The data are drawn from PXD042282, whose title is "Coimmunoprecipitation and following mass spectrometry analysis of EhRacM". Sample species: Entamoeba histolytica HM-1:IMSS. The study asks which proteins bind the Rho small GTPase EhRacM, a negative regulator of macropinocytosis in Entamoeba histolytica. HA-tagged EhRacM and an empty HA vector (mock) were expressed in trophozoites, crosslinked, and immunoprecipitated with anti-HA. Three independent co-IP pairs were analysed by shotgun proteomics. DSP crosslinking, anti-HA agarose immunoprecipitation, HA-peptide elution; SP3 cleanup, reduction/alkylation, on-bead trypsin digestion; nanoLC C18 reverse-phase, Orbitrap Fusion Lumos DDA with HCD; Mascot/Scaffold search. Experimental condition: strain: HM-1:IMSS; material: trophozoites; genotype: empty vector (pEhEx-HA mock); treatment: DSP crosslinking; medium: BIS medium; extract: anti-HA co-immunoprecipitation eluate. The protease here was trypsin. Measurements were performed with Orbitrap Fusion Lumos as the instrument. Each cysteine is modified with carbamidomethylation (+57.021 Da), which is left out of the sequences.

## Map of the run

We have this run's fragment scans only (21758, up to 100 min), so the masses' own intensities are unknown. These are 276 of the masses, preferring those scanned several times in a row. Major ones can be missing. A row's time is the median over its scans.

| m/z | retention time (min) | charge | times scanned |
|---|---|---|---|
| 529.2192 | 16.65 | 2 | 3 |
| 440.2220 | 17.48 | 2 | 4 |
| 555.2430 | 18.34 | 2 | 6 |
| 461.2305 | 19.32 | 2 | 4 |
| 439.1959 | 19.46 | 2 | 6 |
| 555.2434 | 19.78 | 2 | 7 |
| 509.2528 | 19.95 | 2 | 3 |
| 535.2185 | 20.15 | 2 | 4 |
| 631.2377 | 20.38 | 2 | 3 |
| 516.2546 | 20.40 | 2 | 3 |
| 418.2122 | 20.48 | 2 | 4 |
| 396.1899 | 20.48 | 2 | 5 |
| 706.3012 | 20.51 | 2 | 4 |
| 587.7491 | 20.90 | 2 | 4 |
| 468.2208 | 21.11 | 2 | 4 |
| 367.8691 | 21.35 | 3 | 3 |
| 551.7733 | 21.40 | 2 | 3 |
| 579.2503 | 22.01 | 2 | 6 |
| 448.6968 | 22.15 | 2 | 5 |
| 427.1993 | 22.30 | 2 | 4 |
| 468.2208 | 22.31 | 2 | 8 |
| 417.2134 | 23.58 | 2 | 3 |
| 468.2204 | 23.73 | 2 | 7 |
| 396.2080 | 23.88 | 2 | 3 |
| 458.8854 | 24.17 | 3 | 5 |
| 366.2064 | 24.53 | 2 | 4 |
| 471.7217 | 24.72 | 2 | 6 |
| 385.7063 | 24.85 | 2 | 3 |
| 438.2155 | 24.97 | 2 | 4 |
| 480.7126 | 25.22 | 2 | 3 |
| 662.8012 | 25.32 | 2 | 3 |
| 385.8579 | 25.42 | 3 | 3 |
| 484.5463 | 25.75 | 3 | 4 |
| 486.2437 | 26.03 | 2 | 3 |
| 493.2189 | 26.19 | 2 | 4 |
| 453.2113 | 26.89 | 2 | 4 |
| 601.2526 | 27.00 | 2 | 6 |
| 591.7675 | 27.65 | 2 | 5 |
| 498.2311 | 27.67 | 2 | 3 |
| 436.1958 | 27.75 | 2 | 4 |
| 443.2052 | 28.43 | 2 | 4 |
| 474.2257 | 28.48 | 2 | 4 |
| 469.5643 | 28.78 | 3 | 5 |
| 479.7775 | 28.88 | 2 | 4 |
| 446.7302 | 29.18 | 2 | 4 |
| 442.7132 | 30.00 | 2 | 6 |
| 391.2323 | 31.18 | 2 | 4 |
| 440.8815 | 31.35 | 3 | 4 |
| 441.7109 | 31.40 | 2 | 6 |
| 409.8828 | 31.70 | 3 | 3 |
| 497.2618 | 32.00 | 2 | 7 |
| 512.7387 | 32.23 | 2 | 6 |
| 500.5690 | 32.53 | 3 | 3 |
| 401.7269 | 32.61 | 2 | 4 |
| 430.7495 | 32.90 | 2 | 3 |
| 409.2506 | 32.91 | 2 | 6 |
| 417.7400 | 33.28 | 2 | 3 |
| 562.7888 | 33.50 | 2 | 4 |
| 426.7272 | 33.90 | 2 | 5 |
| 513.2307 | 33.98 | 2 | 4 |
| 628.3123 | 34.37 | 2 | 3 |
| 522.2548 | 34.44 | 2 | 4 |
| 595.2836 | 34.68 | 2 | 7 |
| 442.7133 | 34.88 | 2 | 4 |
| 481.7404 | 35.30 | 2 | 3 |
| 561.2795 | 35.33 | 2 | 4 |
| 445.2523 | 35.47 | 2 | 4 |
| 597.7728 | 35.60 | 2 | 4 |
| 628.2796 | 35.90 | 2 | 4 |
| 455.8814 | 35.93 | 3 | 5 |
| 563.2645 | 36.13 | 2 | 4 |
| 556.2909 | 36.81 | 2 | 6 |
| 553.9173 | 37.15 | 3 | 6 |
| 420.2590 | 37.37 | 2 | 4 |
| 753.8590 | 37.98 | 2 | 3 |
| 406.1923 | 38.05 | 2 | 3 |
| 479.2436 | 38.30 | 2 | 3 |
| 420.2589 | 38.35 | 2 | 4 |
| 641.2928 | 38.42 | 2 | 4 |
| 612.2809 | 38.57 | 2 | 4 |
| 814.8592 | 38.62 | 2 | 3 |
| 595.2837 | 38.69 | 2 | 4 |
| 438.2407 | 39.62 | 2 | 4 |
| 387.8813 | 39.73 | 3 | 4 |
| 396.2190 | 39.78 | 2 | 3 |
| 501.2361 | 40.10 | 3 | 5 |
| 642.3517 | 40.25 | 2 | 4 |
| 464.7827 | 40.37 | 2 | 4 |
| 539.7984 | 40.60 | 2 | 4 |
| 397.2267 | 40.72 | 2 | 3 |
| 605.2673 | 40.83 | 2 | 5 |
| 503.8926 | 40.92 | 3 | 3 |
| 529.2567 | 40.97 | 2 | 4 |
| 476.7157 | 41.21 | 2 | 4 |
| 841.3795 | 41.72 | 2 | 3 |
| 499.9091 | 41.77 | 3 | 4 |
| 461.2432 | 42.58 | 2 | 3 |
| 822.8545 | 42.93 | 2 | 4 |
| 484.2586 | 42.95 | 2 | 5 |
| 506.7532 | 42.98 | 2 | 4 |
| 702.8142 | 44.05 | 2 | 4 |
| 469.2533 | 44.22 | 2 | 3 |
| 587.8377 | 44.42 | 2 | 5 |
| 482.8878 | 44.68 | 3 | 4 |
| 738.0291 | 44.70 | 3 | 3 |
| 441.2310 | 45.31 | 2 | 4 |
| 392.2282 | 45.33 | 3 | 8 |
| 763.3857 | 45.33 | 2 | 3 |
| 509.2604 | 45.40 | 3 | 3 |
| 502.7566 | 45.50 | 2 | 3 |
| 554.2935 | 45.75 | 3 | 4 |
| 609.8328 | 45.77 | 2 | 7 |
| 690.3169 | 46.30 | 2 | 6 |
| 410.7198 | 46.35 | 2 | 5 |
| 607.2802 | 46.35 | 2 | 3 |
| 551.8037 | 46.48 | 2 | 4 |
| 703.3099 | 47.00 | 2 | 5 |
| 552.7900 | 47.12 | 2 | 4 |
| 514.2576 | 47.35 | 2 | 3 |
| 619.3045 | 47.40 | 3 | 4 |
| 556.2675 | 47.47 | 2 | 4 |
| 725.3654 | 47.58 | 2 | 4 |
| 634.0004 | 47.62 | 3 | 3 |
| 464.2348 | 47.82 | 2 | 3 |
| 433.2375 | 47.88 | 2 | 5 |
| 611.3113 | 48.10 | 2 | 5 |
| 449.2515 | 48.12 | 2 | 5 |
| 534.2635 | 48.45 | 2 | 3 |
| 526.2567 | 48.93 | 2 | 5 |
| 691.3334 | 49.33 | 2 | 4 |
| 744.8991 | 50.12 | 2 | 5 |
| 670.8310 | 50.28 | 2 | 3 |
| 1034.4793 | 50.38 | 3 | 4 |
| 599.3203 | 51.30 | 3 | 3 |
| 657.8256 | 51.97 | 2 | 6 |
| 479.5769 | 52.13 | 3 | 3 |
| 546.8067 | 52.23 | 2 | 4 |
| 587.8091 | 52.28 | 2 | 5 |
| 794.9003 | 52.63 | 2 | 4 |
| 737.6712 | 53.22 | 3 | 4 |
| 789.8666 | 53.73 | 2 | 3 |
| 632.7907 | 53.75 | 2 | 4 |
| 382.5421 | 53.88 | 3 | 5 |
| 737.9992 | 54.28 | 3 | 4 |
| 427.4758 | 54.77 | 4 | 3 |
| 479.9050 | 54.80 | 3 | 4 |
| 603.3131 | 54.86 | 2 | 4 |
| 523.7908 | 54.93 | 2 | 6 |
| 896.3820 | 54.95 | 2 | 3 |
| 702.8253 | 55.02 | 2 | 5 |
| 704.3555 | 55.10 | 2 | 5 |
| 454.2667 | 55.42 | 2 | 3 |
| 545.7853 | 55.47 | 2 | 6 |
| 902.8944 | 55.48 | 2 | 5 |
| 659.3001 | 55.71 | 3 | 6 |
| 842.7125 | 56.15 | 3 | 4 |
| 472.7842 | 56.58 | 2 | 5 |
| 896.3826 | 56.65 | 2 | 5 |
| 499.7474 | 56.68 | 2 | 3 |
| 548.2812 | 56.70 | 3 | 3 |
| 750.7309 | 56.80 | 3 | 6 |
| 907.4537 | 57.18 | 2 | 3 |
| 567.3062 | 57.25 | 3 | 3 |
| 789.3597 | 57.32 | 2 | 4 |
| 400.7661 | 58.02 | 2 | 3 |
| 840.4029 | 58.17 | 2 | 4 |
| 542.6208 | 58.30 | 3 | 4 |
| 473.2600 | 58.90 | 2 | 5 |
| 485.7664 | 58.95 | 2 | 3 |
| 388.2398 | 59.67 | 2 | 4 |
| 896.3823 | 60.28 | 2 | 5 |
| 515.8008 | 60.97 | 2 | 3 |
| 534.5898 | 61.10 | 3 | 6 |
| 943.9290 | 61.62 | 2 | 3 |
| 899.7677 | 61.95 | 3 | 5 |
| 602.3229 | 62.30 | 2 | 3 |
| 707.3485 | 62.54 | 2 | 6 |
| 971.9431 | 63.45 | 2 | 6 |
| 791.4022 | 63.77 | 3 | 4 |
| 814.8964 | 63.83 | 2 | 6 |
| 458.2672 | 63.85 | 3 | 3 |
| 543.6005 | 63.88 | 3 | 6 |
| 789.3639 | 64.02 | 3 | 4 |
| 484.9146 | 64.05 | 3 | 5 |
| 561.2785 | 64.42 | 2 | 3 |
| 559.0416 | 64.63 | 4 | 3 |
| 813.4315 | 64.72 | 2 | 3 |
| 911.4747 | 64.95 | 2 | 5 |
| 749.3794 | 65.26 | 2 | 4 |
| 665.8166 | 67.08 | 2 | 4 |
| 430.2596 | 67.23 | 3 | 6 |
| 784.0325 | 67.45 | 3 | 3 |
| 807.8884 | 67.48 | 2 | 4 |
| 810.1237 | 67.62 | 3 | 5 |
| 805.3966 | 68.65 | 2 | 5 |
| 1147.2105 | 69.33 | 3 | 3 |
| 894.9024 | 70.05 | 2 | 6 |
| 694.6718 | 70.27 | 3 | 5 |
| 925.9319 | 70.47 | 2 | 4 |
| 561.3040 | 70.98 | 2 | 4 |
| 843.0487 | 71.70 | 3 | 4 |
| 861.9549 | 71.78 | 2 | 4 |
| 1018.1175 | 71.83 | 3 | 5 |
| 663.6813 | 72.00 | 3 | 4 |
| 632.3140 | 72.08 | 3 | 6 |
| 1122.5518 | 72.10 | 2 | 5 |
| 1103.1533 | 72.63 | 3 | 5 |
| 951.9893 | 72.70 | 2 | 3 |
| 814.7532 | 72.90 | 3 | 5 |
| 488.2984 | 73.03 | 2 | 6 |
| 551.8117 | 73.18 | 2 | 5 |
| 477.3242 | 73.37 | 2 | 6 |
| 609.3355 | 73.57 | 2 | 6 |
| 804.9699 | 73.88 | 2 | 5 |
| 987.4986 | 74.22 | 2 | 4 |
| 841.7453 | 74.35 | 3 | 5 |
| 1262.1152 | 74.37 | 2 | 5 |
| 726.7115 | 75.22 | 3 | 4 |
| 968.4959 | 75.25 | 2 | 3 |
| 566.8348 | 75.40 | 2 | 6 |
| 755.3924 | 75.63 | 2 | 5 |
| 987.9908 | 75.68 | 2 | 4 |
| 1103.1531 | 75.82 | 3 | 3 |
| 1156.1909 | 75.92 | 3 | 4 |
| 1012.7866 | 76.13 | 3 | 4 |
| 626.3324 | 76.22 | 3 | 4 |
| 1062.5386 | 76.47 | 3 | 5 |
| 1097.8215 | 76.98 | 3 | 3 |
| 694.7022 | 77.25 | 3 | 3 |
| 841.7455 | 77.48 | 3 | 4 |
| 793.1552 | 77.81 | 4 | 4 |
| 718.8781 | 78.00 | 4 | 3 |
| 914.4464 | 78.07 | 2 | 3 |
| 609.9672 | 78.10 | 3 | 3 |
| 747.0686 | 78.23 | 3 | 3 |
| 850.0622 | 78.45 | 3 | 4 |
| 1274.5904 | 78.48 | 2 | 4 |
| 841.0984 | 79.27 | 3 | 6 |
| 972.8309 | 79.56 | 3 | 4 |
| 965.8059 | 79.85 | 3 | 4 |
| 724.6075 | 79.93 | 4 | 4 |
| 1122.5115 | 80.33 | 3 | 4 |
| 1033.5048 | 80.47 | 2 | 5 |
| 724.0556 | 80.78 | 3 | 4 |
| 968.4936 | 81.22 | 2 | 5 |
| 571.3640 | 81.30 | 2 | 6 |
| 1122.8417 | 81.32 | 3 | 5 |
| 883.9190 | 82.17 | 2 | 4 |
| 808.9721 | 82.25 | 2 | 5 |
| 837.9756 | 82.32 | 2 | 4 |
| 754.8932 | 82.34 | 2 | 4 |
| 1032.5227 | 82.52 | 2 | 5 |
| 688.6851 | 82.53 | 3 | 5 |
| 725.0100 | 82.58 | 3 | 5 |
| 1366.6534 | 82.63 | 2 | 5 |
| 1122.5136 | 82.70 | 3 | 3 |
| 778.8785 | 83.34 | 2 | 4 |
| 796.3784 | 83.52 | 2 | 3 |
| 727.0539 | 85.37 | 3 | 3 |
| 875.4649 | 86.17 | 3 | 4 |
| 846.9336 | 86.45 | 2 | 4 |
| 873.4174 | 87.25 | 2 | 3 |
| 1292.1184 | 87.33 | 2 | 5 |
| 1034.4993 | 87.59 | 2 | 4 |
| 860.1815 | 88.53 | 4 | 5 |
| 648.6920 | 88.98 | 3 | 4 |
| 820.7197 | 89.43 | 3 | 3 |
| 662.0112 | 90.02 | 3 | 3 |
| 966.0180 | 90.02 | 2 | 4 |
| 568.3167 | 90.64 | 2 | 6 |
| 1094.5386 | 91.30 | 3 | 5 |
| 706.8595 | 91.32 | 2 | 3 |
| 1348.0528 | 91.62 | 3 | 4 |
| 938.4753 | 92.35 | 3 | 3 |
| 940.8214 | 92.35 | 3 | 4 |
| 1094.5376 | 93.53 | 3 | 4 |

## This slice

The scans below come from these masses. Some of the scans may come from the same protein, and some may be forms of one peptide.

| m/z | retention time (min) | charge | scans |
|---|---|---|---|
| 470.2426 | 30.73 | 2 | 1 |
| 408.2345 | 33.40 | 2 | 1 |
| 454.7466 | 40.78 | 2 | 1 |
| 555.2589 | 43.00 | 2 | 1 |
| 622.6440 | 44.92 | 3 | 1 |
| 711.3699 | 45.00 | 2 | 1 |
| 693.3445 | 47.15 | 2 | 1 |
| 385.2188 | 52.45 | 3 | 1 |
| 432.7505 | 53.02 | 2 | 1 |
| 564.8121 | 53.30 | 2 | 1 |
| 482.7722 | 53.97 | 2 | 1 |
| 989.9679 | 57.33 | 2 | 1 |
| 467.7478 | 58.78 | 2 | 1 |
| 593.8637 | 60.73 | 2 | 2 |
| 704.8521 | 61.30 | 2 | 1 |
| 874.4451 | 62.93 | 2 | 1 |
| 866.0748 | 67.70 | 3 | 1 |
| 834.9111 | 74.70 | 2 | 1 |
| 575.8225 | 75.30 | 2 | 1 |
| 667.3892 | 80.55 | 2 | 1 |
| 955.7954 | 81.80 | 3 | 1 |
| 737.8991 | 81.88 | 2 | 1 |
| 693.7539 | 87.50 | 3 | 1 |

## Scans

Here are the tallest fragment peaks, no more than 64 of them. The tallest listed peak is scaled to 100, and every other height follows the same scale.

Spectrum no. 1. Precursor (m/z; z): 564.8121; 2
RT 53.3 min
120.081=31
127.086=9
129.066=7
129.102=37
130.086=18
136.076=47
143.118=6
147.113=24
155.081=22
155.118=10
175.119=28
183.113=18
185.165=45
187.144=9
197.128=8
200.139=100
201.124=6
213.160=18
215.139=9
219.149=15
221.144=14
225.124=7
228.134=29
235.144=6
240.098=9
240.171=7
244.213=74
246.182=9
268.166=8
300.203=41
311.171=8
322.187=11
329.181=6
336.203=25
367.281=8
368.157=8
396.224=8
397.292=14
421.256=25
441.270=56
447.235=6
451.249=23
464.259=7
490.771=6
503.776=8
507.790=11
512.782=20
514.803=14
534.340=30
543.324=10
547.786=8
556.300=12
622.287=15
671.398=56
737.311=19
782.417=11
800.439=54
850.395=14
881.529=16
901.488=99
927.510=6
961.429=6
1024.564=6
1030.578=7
Interpreted peaks: 175.119 y1 +R, 322.187 y2 +F, 421.256 y3 +V, 534.340 y4 +L, 671.398 y5 +H, 336.203 y5++, 800.439 y6 +E, 901.488 y7 +T, 451.249 y7++, 507.790 y8++ +L, 228.134 b2 +NL, 329.181 b3 +T, 311.171 b3-H2O, 200.139 a2, 556.300 p-NH3++, 185.165 int. LV-CO, 187.144 int. LT-CO, 197.128 int. LT-H2O, 213.160 int. LV, 215.139 int. LT, 368.157 int. TEH, 120.081 Imm-F
Sequences that fit: {"NLTEHLVFR": "99%"}
From: RING-type domain-containing protein (EHI_193090, C4M9B1)

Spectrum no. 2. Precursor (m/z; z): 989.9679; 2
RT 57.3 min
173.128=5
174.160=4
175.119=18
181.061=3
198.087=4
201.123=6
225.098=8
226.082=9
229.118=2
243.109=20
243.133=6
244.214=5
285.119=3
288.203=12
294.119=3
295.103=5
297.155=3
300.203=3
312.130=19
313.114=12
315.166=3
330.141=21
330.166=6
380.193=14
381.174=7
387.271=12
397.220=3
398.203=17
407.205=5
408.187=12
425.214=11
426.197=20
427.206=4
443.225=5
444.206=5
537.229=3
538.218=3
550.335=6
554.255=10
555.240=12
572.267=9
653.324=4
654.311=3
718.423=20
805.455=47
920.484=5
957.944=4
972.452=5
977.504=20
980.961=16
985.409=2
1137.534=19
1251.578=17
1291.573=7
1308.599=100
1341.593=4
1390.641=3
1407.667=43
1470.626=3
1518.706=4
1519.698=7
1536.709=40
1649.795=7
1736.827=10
Interpreted peaks: 175.119 y1 +R, 288.203 y2 +I, 387.271 y3 +V, 550.335 y4 +Y, 718.423 y6 +PA, 805.455 y7 +S, 920.484 y8 +D, 977.504 y9 +G, 1137.534 y10 +C, 1251.578 y11 +N, 1308.599 y12 +G, 1407.667 y13 +V, 1536.709 y14 +E, 1649.795 y15 +I, 1736.827 y16 +S, 243.109 b2 +QN, 330.141 b3 +S, 443.225 b4 +I, 572.267 b5 +E, 1291.573 y12-NH3, 1390.641 y13-NH3, 1518.706 y14-H2O, 225.098 b2-H2O, 226.082 b2-NH3, 312.130 b3-H2O, 313.114 b3-NH3, 425.214 b4-H2O, 426.197 b4-NH3, 554.255 b5-H2O, 555.240 b5-NH3, 653.324 b6-H2O, 654.311 b6-NH3, 985.409 b9-NH3, 980.961 p-H2O++, 173.128 int. SI-CO, 201.123 int. SI, 229.118 int. EV, 243.133 int. IE, 297.155 int. NSI-H2O, 315.166 int. NSI, 330.166 int. SIE, 444.206 int. NSIE, 1519.698 y14-H2O iso1
Sequences that fit: {"QNSIEVGNCGDSPAYVIR": "99%"}
From: Protein phosphatase domain-containing protein (EHI_186950, C4LVR2)

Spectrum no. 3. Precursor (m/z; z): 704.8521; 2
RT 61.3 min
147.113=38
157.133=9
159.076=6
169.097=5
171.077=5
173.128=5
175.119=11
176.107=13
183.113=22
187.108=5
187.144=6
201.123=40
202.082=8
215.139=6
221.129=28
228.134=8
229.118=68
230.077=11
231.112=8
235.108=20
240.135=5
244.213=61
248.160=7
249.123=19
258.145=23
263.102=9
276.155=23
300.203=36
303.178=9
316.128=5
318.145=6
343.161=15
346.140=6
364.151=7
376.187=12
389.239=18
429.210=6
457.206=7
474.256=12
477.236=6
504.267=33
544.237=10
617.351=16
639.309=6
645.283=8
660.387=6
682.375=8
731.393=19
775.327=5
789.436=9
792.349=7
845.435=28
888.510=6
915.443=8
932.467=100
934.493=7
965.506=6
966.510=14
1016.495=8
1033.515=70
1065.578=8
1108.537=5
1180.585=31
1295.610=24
Interpreted peaks: 147.113 y1 +K, 276.155 y2 +E, 389.239 y3 +I, 504.267 y4 +D, 617.351 y5 +L, 731.393 y6 +N, 845.435 y7 +N, 932.467 y8 +S, 1033.515 y9 +T, 1180.585 y10 +F, 1295.610 y11 +D, 229.118 b2 +LD, 376.187 b3 +F, 477.236 b4 +T, 792.349 b7 +SNN, 258.145 y2-H2O, 915.443 y8-NH3, 1016.495 y9-NH3, 639.309 y11-H2O++, 775.327 b7-NH3, 201.123 a2, 202.082 int. SN, 221.129 int. FT-CO, 228.134 int. NL, 231.112 int. FT-H2O, 235.108 int. DF-CO, 249.123 int. FT, 263.102 int. DF, 316.128 int. SNN, 343.161 int. NLD, 346.140 int. DFT-H2O, 364.151 int. DFT, 429.210 int. SNNL, 457.206 int. NNLD
Sequences that fit: {"LDFTSNNLDIEK": "99%"}
From: RING-type domain-containing protein (EHI_193090, C4M9B1)

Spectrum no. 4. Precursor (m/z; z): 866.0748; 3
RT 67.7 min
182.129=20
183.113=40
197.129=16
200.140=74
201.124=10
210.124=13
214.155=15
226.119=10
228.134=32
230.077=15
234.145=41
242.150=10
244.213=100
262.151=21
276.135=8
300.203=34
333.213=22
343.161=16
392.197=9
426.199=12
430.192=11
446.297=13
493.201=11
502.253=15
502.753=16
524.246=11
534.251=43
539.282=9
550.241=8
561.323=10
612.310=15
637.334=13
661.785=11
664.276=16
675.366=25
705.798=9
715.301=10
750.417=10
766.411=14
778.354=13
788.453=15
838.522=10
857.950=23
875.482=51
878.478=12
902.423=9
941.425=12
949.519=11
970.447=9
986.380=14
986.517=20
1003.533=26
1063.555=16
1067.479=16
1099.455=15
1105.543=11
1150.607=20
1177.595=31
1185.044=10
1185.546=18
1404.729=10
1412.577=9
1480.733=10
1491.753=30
Interpreted peaks: 234.145 y2 +SK, 333.213 y3 +V, 446.297 y4 +I, 561.323 y5 +D, 675.366 y6 +N, 788.453 y7 +L, 875.482 y8 +S, 1003.533 y9 +Q, 1150.607 y10 +F, 1480.733 y13 +NDT, 1185.044 y21++, 228.134 b2 +QV, 986.517 y9-NH3, 210.124 b2-H2O, 986.380 b9-NH3, 493.201 b9-H2O++, 1099.455 b10-NH3, 664.276 b12-H2O++, 200.140 a2, 343.161 int. IND, 430.192 int. SLND, 1185.546 y21++ iso1
Sequences that fit: {"QVYGSCHGNINDTFQSLNDIVSK": "99%"}
From: Protein phosphatase domain-containing protein (EHI_186950, C4LVR2)

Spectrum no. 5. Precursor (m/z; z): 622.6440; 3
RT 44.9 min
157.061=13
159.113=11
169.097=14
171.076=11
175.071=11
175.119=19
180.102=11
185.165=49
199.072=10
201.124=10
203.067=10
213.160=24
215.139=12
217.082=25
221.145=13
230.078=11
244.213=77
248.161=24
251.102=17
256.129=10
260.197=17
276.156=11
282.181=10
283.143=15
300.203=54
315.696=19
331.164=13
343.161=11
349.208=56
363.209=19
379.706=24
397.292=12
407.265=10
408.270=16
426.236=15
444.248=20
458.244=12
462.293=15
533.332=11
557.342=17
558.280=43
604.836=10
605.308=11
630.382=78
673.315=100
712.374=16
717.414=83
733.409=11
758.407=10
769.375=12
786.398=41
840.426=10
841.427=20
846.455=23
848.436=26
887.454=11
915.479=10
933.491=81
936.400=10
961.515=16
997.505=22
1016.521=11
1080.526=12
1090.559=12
Interpreted peaks: 248.161 y2 +TK, 349.208 y3 +T, 462.293 y4 +I, 533.332 y5 +A, 630.382 y6 +P, 315.696 y6++, 717.414 y7 +S, 846.455 y8 +E, 933.491 y9 +S, 1080.526 y10 +M[Oxidation], 203.067 b2 +SD, 331.164 b3 +K, 444.248 b4 +I, 558.280 b5 +N, 673.315 b6 +D, 786.398 b7 +L, 915.479 y9-H2O, 458.244 y9-H2O++, 1016.521 y10-CH4SO, 426.236 b4-H2O, 769.375 b7-NH3, 175.071 a2, 758.407 a7, 169.097 int. PA, 199.072 int. SE-H2O, 215.139 int. IT, 217.082 int. SE, 230.078 int. ND, 256.129 int. SPA, 282.181 int. PAI, 343.161 int. IND
Sequences that fit: {"SDKINDLM[Oxidation]SESPAITTK": "99%"}
From: Dynamin-1-like protein, putative (EHI_013180, C4LX84)

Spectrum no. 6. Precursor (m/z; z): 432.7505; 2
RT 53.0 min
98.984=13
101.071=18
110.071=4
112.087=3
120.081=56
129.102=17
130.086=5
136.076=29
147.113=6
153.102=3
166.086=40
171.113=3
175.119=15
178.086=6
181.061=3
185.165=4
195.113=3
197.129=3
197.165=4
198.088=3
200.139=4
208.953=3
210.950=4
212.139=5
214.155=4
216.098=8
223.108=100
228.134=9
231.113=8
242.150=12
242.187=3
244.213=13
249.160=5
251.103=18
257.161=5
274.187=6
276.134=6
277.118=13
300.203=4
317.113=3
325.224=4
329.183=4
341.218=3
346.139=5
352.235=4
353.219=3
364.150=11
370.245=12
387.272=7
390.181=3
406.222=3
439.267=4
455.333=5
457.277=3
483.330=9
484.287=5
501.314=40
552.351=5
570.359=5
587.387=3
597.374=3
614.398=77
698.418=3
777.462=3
Interpreted peaks: 175.119 y1 +R, 274.187 y2 +V, 387.272 y3 +I, 501.314 y4 +N, 614.398 y5 +L, 777.462 y6 +Y, 251.103 b2 +SY, 257.161 y2-NH3, 370.245 y3-NH3, 484.287 y4-NH3, 597.374 y5-NH3, 223.108 a2, 200.139 int. LN-CO, 228.134 int. LN, 341.218 int. LNI, 112.087 Imm-R-NH3, 136.076 Imm-Y
Sequences that fit: {"SYLNIVR": "99%"}
From: Dynamin-1-like protein, putative (EHI_013180, C4LX84)

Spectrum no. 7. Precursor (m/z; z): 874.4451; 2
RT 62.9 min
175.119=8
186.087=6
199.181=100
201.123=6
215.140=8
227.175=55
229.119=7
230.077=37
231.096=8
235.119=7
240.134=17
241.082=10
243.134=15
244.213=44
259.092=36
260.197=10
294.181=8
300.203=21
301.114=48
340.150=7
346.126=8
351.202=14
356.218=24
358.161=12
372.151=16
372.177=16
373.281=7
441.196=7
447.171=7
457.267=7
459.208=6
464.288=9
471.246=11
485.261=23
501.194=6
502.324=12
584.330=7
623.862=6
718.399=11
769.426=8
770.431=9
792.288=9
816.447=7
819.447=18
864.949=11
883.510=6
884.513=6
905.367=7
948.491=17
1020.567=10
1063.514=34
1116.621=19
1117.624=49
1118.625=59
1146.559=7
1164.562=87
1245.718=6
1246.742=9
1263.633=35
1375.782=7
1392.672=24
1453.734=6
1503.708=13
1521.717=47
Interpreted peaks: 260.197 y2 +LK, 373.281 y3 +I, 502.324 y4 +E, 718.399 y6 +SE, 819.447 y7 +T, 948.491 y8 +E, 1063.514 y9 +D, 1164.562 y10 +T, 1263.633 y11 +V, 1392.672 y12 +E, 1521.717 y13 +E, 227.175 b2 +II, 356.218 b3 +E, 485.261 b4 +E, 584.330 b5 +V, 1146.559 y10-H2O, 1503.708 y13-H2O, 199.181 a2, 457.267 a4, 201.123 int. VT, 215.140 int. IE-CO, 229.119 int. EV, 231.096 int. ET, 241.082 int. EE-H2O, 243.134 int. IE, 259.092 int. EE, 340.150 int. EEV-H2O, 346.126 int. TDE, 358.161 int. EEV, 372.177 int. IEE, 447.171 int. TDET, 459.208 int. EEVT, 471.246 int. IEEV
Sequences that fit: {"IIEEVTDETSEEILK": "99%"}
From: Glucosidase 2 subunit beta (EHI_135420, B1N4K0)
Another precursor seems to contribute: DNAAEKPHLTGFLGFK, charge 2, m/z 872.95; its peaks: 230.077 b2, 294.181 y2, 301.114 b3, 351.202 y3, 372.151 b4, 464.288 y4, 501.194 b5, 769.426 y7, 1116.621 y10

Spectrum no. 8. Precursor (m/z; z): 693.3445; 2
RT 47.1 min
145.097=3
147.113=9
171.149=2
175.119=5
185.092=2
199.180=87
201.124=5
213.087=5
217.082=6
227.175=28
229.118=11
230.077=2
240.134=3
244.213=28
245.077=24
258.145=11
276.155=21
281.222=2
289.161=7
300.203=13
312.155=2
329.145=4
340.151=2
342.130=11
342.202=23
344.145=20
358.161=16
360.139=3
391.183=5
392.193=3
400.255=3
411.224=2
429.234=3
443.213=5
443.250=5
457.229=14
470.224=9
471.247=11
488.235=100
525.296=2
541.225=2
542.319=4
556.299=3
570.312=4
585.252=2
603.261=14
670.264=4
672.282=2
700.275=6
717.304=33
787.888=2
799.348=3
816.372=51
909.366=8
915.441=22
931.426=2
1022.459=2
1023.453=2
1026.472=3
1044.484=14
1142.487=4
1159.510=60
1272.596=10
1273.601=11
Interpreted peaks: 147.113 y1 +K, 276.155 y2 +E, 391.183 y3 +D, 488.235 y4 +P, 603.261 y5 +D, 717.304 y6 +N, 816.372 y7 +V, 915.441 y8 +V, 1044.484 y9 +E, 1159.510 y10 +D, 1272.596 y11 +L, 227.175 b2 +IL, 342.202 b3 +D, 471.247 b4 +E, 570.312 b5 +V, 258.145 y2-H2O, 470.224 y4-H2O, 585.252 y5-H2O, 700.275 y6-NH3, 799.348 y7-NH3, 1026.472 y9-H2O, 1142.487 y10-NH3, 199.180 a2, 443.250 a4, 542.319 a5, 185.092 int. DP-CO, 201.124 int. LD-CO, 213.087 int. DP, 217.082 int. DE-CO, 229.118 int. LD, 230.077 int. ND, 245.077 int. DE, 329.145 int. VND, 340.151 int. LDE-H2O, 342.130 int. PDE, 344.145 int. DEV, 358.161 int. LDE, 443.213 int. DEVV, 457.229 int. LDEV, 1273.601 y11 iso1
Sequences that fit: {"ILDEVVNDPDEK": "99%"}
From: RING-type domain-containing protein (EHI_193090, C4M9B1)

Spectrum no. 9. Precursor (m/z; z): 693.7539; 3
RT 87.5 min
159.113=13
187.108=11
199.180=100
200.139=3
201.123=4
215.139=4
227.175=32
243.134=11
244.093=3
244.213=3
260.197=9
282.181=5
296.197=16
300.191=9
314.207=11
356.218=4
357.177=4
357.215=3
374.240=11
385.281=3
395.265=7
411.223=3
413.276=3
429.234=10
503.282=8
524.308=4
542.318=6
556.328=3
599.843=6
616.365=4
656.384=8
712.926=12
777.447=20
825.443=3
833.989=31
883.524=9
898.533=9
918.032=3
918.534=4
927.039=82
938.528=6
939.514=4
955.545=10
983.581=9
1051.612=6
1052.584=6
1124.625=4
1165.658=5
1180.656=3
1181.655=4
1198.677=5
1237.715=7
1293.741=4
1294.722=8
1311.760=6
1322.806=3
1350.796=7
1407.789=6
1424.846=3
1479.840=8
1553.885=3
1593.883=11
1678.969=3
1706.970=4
Interpreted peaks: 260.197 y2 +IK, 374.240 y3 +N, 503.282 y4 +E, 616.365 y5 +I, 955.545 y8 +PEI, 556.328 y9++ +R, 1198.677 y10 +S, 599.843 y10++, 1311.760 y11 +L, 656.384 y11++, 1424.846 y12 +I, 712.926 y12++, 1553.885 y13 +E, 777.447 y13++, 833.989 y14++ +L, 883.524 y15++ +V, 927.039 y16++ +S, 983.581 y17++ +I, 227.175 b2 +II, 314.207 b3 +S, 413.276 b4 +V, 1350.796 b12, 357.215 y3-NH3, 1180.656 y10-H2O, 1181.655 y10-NH3, 1293.741 y11-H2O, 918.032 y16-H2O++, 918.534 y16-NH3++, 296.197 b3-H2O, 395.265 b4-H2O, 199.180 a2, 385.281 a4, 1322.806 a12, 159.113 int. SV-CO, 187.108 int. SV, 201.123 int. IS, 215.139 int. LE-CO, 243.134 int. LE, 244.093 int. EN, 282.181 int. ISV-H2O, 300.191 int. ISV, 356.218 int. LEI, 357.177 int. IEN, 429.234 int. SVLE
Sequences that fit: {"IISVLEILSRPEIIENIK": "99%"}
From: RING-type domain-containing protein (EHI_193090, C4M9B1)

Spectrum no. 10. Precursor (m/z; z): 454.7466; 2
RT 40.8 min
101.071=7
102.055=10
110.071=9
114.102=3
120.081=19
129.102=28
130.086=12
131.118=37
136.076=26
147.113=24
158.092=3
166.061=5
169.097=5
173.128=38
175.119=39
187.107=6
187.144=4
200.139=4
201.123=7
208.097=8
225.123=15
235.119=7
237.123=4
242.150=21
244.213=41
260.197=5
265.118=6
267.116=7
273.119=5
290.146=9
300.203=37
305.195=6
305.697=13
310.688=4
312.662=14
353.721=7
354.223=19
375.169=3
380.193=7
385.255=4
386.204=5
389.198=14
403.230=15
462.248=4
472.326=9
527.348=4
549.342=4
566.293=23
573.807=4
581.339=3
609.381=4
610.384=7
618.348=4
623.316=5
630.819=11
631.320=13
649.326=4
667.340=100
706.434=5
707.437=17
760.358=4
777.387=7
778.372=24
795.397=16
Interpreted peaks: 175.119 y1 +R, 290.146 y2 +D, 403.230 y3 +L, 566.293 y4 +Y, 667.340 y5 +T, 795.397 y6 +Q, 242.150 b2 +LQ, 158.092 y1-NH3, 273.119 y2-NH3, 386.204 y3-NH3, 649.326 y5-H2O, 777.387 y6-H2O, 778.372 y6-NH3, 389.198 y6-H2O++, 225.123 b2-NH3, 101.071 Imm-Q, 136.076 Imm-Y
Sequences that fit: {"LQTYLDR": "99%"}
From: RING-type domain-containing protein (EHI_193090, C4M9B1)

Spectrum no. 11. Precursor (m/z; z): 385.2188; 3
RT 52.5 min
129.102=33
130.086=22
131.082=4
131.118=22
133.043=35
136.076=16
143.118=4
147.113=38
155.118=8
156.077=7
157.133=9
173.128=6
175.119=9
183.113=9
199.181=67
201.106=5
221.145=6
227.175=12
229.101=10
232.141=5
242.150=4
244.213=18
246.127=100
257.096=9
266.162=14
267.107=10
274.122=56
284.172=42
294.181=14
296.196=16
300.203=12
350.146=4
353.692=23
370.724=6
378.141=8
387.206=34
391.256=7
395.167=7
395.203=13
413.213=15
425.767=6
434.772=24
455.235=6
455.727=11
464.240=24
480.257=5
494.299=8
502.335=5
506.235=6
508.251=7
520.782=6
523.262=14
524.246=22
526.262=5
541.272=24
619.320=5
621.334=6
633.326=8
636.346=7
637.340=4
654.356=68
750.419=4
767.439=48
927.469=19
Interpreted peaks: 147.113 y1 +K, 284.172 y2 +H, 413.213 y3 +E, 541.272 y4 +Q, 654.356 y5 +L, 767.439 y6 +L, 927.469 y7 +C, 464.240 y7++, 520.782 y8++ +L, 227.175 b2 +LL, 387.206 b3 +C, 129.102 y1-H2O, 130.086 y1-NH3, 266.162 y2-H2O, 395.203 y3-H2O, 523.262 y4-H2O, 524.246 y4-NH3, 636.346 y5-H2O, 750.419 y6-NH3, 455.235 y7-H2O++, 455.727 y7-NH3++, 199.181 a2, 242.150 int. LQ, 246.127 int. LC-CO, 267.107 int. EH, 274.122 int. LC, 395.167 int. QEH, 508.251 int. LQEH, 133.043 Imm-C(cam)
Sequences that fit: {"LLCLLQEHK": "99%"}
From: RING-type domain-containing protein (EHI_193090, C4M9B1)

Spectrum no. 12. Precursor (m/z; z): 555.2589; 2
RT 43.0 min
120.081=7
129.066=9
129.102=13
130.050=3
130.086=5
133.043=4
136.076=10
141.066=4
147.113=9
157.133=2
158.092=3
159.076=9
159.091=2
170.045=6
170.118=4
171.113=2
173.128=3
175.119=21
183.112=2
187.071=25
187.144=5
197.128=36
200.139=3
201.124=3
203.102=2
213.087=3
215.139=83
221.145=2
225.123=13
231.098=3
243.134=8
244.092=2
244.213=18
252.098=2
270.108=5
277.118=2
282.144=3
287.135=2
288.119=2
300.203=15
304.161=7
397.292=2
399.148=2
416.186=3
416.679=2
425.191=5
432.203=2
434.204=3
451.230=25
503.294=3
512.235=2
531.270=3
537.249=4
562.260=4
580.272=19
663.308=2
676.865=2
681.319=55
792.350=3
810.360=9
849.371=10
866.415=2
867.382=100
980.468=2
Interpreted peaks: 175.119 y1 +R, 304.161 y2 +E, 451.230 y3 +F, 580.272 y4 +E, 681.319 y5 +T, 810.360 y6 +E, 867.382 y7 +G, 980.468 y8 +I, 243.134 b2 +EI, 158.092 y1-NH3, 287.135 y2-NH3, 562.260 y4-H2O, 663.308 y5-H2O, 792.350 y6-H2O, 849.371 y7-H2O, 425.191 y7-H2O++, 225.123 b2-H2O, 282.144 b3-H2O, 512.235 b5-H2O, 215.139 a2, 159.076 int. GE-CO, 171.113 int. IG, 187.071 int. GE, 203.102 int. ET-CO, 213.087 int. ET-H2O, 231.098 int. ET, 270.108 int. GET-H2O, 277.118 int. EF, 288.119 int. GET, 120.081 Imm-F
Sequences that fit: {"EIGETEFER": "99%"}
From: RING-type domain-containing protein (EHI_193090, C4M9B1)

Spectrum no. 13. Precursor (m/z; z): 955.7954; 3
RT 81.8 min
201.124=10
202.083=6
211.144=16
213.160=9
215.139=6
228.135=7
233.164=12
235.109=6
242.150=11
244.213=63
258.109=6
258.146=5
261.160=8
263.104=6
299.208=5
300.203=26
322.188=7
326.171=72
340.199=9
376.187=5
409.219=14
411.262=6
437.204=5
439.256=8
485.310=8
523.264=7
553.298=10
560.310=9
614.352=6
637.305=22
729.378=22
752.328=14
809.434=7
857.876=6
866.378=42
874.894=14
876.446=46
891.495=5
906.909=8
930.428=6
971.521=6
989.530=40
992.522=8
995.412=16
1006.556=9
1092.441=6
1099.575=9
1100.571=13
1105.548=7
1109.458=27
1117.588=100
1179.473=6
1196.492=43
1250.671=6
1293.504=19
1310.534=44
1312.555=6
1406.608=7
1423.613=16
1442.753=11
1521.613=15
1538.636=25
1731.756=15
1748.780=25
Interpreted peaks: 322.188 y2 +FR, 409.219 y3 +S, 523.264 y4 +N, 637.305 y5 +N, 752.328 y6 +D, 866.378 y7 +N, 995.412 y8 +E, 1109.458 y9 +N, 1196.492 y10 +S, 1310.534 y11 +N, 1423.613 y12 +L, 1538.636 y13 +D, 1748.780 y15 +PL, 874.894 y15++, 299.208 b3 +KGI, 485.310 b5 +SV, 614.352 b6 +E, 729.378 b7 +D, 876.446 b8 +F, 989.530 b9 +L, 1117.588 b10 +Q, 1442.753 b13 +PLD, 1092.441 y9-NH3, 1179.473 y10-NH3, 1293.504 y11-NH3, 1406.608 y12-NH3, 1521.613 y13-NH3, 1731.756 y15-NH3, 971.521 b9-H2O, 1099.575 b10-H2O, 1100.571 b10-NH3, 201.124 int. IS, 202.083 int. NS, 211.144 int. PL, 228.135 int. LN, 233.164 int. FL-CO, 235.109 int. SF, 242.150 int. LQ, 258.146 int. GIS, 261.160 int. FL, 263.104 int. DF, 326.171 int. PLD, 376.187 int. DFL, 439.256 int. PLDL, 553.298 int. PLDLN
Sequences that fit: {"KGISVEDFLQPLDLNSNENDNNSFR": "99%"}
From: Serine/threonine-protein phosphatase (EHI_051020, C4LTX2)

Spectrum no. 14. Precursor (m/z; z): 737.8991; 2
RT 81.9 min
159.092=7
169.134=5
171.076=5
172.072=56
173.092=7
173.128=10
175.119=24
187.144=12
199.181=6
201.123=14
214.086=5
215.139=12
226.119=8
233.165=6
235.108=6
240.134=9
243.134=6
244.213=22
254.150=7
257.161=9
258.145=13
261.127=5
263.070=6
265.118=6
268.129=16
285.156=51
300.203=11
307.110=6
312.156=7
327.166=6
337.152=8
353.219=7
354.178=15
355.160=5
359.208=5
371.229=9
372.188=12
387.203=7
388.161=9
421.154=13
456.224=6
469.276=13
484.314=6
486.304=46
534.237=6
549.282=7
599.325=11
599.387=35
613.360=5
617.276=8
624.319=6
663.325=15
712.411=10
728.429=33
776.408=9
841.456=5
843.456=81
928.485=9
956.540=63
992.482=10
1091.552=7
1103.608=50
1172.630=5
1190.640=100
Interpreted peaks: 175.119 y1 +R, 486.304 y4 +PTL, 599.387 y5 +I, 728.429 y6 +E, 843.456 y7 +D, 956.540 y8 +I, 1103.608 y9 +F, 1190.640 y10 +S, 172.072 b2 +NG, 285.156 b3 +L, 372.188 b4 +S, 469.276 y4-NH3, 1172.630 y10-H2O, 268.129 b3-NH3, 354.178 b4-H2O, 355.160 b4-NH3, 257.161 a3, 173.128 int. LS-CO, 201.123 int. LS, 235.108 int. SF, 240.134 int. GLS-H2O, 243.134 int. EI, 258.145 int. GLS
Sequences that fit: {"NGLSFIDEIPTLR": "99%"}
From: RING-type domain-containing protein (EHI_193090, C4M9B1)
Another precursor seems to contribute: ITGVLLESIEYSELNNM[Oxidation]LR, charge 3, m/z 737.39; its peaks: 215.139 b2, 371.229 b4, 484.314 b5, 549.282 y4, 663.325 y5, 776.408 y6, 992.482 y8

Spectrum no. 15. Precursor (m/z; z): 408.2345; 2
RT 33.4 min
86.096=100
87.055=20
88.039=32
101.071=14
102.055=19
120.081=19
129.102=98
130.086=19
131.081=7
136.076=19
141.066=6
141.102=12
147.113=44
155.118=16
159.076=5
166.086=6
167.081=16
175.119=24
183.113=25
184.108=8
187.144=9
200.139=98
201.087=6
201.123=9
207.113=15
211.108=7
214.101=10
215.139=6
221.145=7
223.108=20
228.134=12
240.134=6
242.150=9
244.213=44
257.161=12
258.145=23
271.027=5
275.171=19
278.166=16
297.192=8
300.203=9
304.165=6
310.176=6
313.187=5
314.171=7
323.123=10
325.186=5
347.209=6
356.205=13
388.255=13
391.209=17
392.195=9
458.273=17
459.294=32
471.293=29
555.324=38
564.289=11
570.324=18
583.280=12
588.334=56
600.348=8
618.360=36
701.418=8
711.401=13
Interpreted peaks: 147.113 y1 +K, 275.171 y2 +Q, 388.255 y3 +L, 459.294 y4 +A, 588.334 y5 +E, 701.418 y6 +L, 228.134 b2 +NL, 129.102 y1-H2O, 130.086 y1-NH3, 257.161 y2-H2O, 258.145 y2-NH3, 570.324 y5-H2O, 211.108 b2-NH3, 87.055 a1, 200.139 a2, 313.187 int. ALQ, 314.171 int. LEA, 86.096 Imm-L/I, 101.071 Imm-Q, 102.055 Imm-E
Sequences that fit: {"NLEALQK": "99%"}
From: Dynamin-1-like protein, putative (EHI_013180, C4LX84)

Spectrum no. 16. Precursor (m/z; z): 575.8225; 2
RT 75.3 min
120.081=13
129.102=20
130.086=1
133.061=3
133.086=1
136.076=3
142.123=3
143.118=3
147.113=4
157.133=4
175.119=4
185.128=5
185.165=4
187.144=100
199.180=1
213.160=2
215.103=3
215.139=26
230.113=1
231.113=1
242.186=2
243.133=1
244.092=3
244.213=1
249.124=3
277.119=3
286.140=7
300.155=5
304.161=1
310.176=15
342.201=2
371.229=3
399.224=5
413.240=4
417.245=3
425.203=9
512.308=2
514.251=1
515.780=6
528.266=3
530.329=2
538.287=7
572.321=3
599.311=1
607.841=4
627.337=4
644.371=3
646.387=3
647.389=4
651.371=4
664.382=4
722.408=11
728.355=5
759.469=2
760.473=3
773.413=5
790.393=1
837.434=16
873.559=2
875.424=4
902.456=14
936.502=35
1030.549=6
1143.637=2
Interpreted peaks: 147.113 y1 +K, 310.176 y2 +Y, 425.203 y3 +D, 538.287 y4 +L, 651.371 y5 +L, 722.408 y6 +A, 837.434 y7 +D, 936.502 y8 +V, 215.139 b2 +TI, 129.102 y1-H2O, 130.086 y1-NH3, 187.144 a2, 157.133 int. AL-CO, 185.128 int. AL, 185.165 int. IV-CO, 213.160 int. IV, 215.103 int. VD, 286.140 int. VDA, 300.155 int. DAL, 342.201 int. LLD, 399.224 int. IVDA, 413.240 int. DALL, 136.076 Imm-Y
Sequences that fit: {"TIVDALLDYK": "99%"}
From: RING-type domain-containing protein (EHI_193090, C4M9B1)

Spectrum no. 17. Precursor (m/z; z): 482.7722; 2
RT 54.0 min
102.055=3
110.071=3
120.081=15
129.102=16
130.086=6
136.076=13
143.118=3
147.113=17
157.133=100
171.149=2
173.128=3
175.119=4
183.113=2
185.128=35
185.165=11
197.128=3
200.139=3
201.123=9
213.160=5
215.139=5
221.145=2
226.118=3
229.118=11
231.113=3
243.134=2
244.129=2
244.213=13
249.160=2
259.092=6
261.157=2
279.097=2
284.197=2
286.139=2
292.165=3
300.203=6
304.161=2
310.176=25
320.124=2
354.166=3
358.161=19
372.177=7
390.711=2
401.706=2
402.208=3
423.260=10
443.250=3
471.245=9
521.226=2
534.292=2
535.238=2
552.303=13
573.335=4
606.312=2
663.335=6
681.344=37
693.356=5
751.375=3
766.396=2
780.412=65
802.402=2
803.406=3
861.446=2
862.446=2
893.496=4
Interpreted peaks: 147.113 y1 +K, 310.176 y2 +Y, 423.260 y3 +L, 552.303 y4 +E, 681.344 y5 +E, 780.412 y6 +V, 390.711 y6++, 893.496 y7 +L, 185.128 b2 +AL, 284.197 b3 +V, 129.102 y1-H2O, 130.086 y1-NH3, 292.165 y2-H2O, 534.292 y4-H2O, 663.335 y5-H2O, 157.133 a2, 185.165 int. LV-CO, 201.123 int. VE-CO, 213.160 int. LV, 215.139 int. EL-CO, 229.118 int. VE, 243.134 int. EL, 259.092 int. EE, 354.166 int. EEL-H2O, 358.161 int. VEE, 372.177 int. EEL, 471.245 int. LVEE, 535.238 int. EELY, 102.055 Imm-E, 136.076 Imm-Y
Sequences that fit: {"ALVEELYK": "99%"}
From: Dynamin-1-like protein, putative (EHI_013180, C4LX84)

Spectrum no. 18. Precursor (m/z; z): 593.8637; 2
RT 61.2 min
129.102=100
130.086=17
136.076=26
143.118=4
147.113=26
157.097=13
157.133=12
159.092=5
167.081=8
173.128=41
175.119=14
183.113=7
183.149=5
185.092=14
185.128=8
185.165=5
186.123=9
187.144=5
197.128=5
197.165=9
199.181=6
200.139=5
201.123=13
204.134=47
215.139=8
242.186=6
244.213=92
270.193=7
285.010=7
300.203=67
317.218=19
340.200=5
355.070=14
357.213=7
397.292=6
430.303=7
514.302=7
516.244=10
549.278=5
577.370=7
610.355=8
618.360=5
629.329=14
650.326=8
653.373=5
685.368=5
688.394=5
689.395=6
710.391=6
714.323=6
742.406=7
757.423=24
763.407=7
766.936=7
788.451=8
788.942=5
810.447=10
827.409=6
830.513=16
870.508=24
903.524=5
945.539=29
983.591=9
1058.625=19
Interpreted peaks: 147.113 y1 +K, 945.539 y8, 1058.625 y9 +L, 242.186 b2 +KL, 129.102 y1-H2O, 130.086 y1-NH3
Sequences that fit: {"KLTKINIDNK": "35%", "AIVTLATSAALR": "10%"}
Another sequence also explains some of the peaks.
From: Nuclear transcription factor, putative (EHI_076830, C4M2S5), if the peptide is right

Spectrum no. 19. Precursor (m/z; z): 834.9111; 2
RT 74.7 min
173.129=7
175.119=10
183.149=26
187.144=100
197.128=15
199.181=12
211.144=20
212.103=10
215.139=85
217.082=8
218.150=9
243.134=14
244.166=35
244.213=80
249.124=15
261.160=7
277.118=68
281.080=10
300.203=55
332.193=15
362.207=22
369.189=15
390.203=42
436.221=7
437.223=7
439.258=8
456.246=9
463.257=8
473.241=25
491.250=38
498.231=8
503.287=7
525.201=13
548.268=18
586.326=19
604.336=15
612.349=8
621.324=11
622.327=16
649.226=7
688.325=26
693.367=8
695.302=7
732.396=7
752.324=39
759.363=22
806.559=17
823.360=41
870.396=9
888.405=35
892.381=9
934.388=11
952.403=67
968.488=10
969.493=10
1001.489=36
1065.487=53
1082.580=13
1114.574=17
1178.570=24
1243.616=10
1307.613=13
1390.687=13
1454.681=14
Interpreted peaks: 218.150 y2 +AK, 332.193 y3 +N, 548.268 y5 +SE, 695.302 y6 +M[Oxidation], 752.324 y7 +G, 823.360 y8 +A, 952.403 y9 +E, 1065.487 y10 +I, 1178.570 y11 +L, 1307.613 y12 +E, 1454.681 y13 +F, 215.139 b2 +TI, 362.207 b3 +F, 491.250 b4 +E, 604.336 b5 +L, 688.325 y7-CH4SO, 759.363 y8-CH4SO, 888.405 y9-CH4SO, 934.388 y9-H2O, 1001.489 y10-CH4SO, 1114.574 y11-CH4SO, 1243.616 y12-CH4SO, 1390.687 y13-CH4SO, 197.128 b2-H2O, 473.241 b4-H2O, 586.326 b5-H2O, 187.144 a2, 463.257 a4, 217.082 int. SE, 243.134 int. EL, 249.124 int. FE-CO, 261.160 int. IF, 277.118 int. FE, 390.203 int. IFE, 503.287 int. IFEL
Sequences that fit: {"TIFELIEAGM[Oxidation]SENAK": "99%"}
From: RING-type domain-containing protein (EHI_193090, C4M9B1)

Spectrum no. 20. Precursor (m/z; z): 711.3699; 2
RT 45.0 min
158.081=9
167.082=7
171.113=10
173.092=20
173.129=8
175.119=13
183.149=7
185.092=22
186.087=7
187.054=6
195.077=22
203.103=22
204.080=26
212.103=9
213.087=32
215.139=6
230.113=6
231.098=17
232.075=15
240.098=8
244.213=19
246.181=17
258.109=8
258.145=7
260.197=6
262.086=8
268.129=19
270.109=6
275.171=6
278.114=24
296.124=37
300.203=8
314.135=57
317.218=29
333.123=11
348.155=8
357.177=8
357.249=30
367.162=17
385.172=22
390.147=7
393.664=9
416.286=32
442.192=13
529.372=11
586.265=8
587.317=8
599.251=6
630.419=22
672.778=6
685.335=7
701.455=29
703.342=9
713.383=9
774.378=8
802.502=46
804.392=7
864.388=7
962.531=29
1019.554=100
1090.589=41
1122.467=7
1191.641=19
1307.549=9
Interpreted peaks: 246.181 y2 +VK, 317.218 y3 +A, 416.286 y4 +V, 529.372 y5 +I, 630.419 y6 +T, 701.455 y7 +A, 802.502 y8 +T, 962.531 y9 +C, 1019.554 y10 +G, 1090.589 y11 +A, 1191.641 y12 +T, 231.098 b2 +ET, 587.317 y12-H2O++, 213.087 b2-H2O, 314.135 b3-H2O, 385.172 b4-H2O, 442.192 b5-H2O, 203.103 a2, 171.113 int. VA, 173.092 int. TA, 212.103 int. TAG-H2O, 215.139 int. TI, 230.113 int. TAG, 262.086 int. CT, 333.123 int. CTA, 390.147 int. TAGC
Sequences that fit: {"ETTAGCTATIVAVK": "99%"}
From: Protein phosphatase domain-containing protein (EHI_186950, C4LVR2)

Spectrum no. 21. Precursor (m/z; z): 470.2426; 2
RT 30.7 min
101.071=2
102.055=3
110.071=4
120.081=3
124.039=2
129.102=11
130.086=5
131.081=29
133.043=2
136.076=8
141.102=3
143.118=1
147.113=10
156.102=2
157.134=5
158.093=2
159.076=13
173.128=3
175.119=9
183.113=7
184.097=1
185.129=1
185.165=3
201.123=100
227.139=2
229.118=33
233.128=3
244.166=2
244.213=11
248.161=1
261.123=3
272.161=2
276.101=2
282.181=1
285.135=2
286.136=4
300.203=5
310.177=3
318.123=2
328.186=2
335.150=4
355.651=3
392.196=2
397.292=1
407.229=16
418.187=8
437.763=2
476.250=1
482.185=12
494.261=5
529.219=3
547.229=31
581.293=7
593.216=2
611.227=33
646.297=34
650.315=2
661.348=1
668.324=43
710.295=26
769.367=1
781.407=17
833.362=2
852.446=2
Interpreted peaks: 147.113 y1 +K, 310.177 y2 +Y, 407.229 y3 +P, 494.261 y4 +S, 581.293 y5 +S, 668.324 y6 +S, 781.407 y7 +I, 852.446 y8 +A, 159.076 b2 +SA, 272.161 b3 +I, 129.102 y1-H2O, 130.086 y1-NH3, 476.250 y4-H2O, 650.315 y6-H2O, 131.081 a2, 244.166 a3, 136.076 Imm-Y
Sequences that fit: {"SAISSSPYK": "99%"}
From: RING-type domain-containing protein (EHI_193090, C4M9B1)
Another precursor seems to contribute: DLVEM[Oxidation]CR, charge 2, m/z 469.71; its peaks: 175.119 y1, 229.118 b2, 328.186 b3, 335.150 y2, 482.185 y3, 611.227 y4, 710.295 y5

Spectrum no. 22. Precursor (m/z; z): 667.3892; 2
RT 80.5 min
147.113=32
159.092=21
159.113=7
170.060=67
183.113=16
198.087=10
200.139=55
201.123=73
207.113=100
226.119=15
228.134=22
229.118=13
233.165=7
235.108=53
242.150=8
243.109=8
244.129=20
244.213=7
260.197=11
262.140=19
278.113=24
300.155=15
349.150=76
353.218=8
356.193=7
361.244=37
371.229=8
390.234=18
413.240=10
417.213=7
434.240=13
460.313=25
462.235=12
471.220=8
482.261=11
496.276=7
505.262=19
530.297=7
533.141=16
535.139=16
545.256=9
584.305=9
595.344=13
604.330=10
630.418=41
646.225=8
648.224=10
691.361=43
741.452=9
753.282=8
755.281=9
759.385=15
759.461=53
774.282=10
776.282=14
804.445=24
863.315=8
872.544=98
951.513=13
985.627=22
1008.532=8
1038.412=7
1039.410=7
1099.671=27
Interpreted peaks: 147.113 y1 +K, 260.197 y2 +I, 361.244 y3 +T, 460.313 y4 +V, 630.418 y6 +GI, 759.461 y7 +E, 872.544 y8 +L, 985.627 y9 +I, 1099.671 y10 +N, 235.108 b2 +AY, 349.150 b3 +N, 462.235 b4 +I, 741.452 y7-H2O, 371.229 y7-H2O++, 207.113 a2, 434.240 a4, 183.113 int. VT-H2O, 200.139 int. NI-CO, 201.123 int. VT, 228.134 int. NI, 278.113 int. YN, 300.155 int. LEG, 413.240 int. ILEG
Sequences that fit: {"AYNILEGIVTIK": "99%"}
From: Dynamin-1-like protein, putative (EHI_013180, C4LX84)

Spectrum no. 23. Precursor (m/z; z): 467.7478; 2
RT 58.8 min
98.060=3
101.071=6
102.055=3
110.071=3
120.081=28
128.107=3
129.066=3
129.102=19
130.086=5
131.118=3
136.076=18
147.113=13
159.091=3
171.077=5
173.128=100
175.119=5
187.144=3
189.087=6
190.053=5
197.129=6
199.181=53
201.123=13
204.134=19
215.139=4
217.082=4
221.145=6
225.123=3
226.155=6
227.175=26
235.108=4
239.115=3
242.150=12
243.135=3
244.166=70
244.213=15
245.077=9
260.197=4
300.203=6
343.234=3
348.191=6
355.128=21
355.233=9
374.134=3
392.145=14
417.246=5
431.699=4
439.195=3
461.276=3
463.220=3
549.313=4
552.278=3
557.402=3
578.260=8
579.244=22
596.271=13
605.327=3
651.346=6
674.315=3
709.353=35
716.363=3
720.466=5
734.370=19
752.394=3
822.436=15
Interpreted peaks: 147.113 y1 +K, 244.166 y2 +P, 343.234 y3 +V, 605.327 y5 +DF, 734.370 y6 +E, 201.123 b2 +SI, 129.102 y1-H2O, 130.086 y1-NH3, 226.155 y2-H2O, 716.363 y6-H2O, 173.128 a2, 374.134 int. EDF-H2O, 392.145 int. EDF, 102.055 Imm-E, 120.081 Imm-F
Sequences that fit: {"SIEDFVPK": "98%"}
From: Dynamin-1-like protein, putative (EHI_013180, C4LX84)

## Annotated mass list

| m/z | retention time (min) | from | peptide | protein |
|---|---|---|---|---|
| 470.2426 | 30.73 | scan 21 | SAISSSPYK | RING-type domain-containing protein (C4M9B1) |
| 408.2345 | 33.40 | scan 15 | NLEALQK | Dynamin-1-like protein, putative (C4LX84) |
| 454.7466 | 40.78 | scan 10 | LQTYLDR | RING-type domain-containing protein (C4M9B1) |
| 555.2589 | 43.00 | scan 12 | EIGETEFER | RING-type domain-containing protein (C4M9B1) |
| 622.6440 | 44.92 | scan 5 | SDKINDLM[Oxidation]SESPAITTK | Dynamin-1-like protein, putative (C4LX84) |
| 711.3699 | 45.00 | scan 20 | ETTAGCTATIVAVK | Protein phosphatase domain-containing protein (C4LVR2) |
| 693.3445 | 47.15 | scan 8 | ILDEVVNDPDEK | RING-type domain-containing protein (C4M9B1) |
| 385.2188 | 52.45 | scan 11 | LLCLLQEHK | RING-type domain-containing protein (C4M9B1) |
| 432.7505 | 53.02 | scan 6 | SYLNIVR | Dynamin-1-like protein, putative (C4LX84) |
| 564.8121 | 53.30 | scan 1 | NLTEHLVFR | RING-type domain-containing protein (C4M9B1) |
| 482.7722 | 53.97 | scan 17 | ALVEELYK | Dynamin-1-like protein, putative (C4LX84) |
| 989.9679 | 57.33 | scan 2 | QNSIEVGNCGDSPAYVIR | Protein phosphatase domain-containing protein (C4LVR2) |
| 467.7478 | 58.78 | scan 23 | SIEDFVPK | Dynamin-1-like protein, putative (C4LX84) |
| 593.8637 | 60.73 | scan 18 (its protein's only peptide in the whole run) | KLTKINIDNK (only a guess) | Nuclear transcription factor, putative (C4M2S5), if the peptide is right (rests on one peptide) |
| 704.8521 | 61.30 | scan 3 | LDFTSNNLDIEK | RING-type domain-containing protein (C4M9B1) |
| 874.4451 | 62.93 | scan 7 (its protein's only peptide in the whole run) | IIEEVTDETSEEILK | Glucosidase 2 subunit beta (B1N4K0) (rests on one peptide) |
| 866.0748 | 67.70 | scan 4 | QVYGSCHGNINDTFQSLNDIVSK | Protein phosphatase domain-containing protein (C4LVR2) |
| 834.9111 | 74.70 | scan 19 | TIFELIEAGM[Oxidation]SENAK | RING-type domain-containing protein (C4M9B1) |
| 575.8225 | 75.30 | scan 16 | TIVDALLDYK | RING-type domain-containing protein (C4M9B1) |
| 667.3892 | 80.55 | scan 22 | AYNILEGIVTIK | Dynamin-1-like protein, putative (C4LX84) |
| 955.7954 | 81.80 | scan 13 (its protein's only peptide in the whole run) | KGISVEDFLQPLDLNSNENDNNSFR | Serine/threonine-protein phosphatase (C4LTX2) (rests on one peptide) |
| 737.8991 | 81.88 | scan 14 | NGLSFIDEIPTLR | RING-type domain-containing protein (C4M9B1) |
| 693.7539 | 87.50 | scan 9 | IISVLEILSRPEIIENIK | RING-type domain-containing protein (C4M9B1) |

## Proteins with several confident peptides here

- Scans 1, 3, 8, 9, 10, 11, 12, 14, 16, 19 and 21: 11 peptides of RING-type domain-containing protein (EHI_193090, C4M9B1). These scans cover residues 55-88, 106-114, 144-153, 263-283, 336-353, 364-376, 385-393 and 445-453 of its 563 residues.
- Scans 2, 4 and 20: 3 peptides of Protein phosphatase domain-containing protein (EHI_186950, C4LVR2). These scans cover residues 138-192 of its 320 residues.
- Scans 5, 6, 15, 17, 22 and 23: 6 peptides of Dynamin-1-like protein, putative (EHI_013180, C4LX84). These scans cover residues 599-605, 607-614, 631-655 and 662-680 of its 682 residues.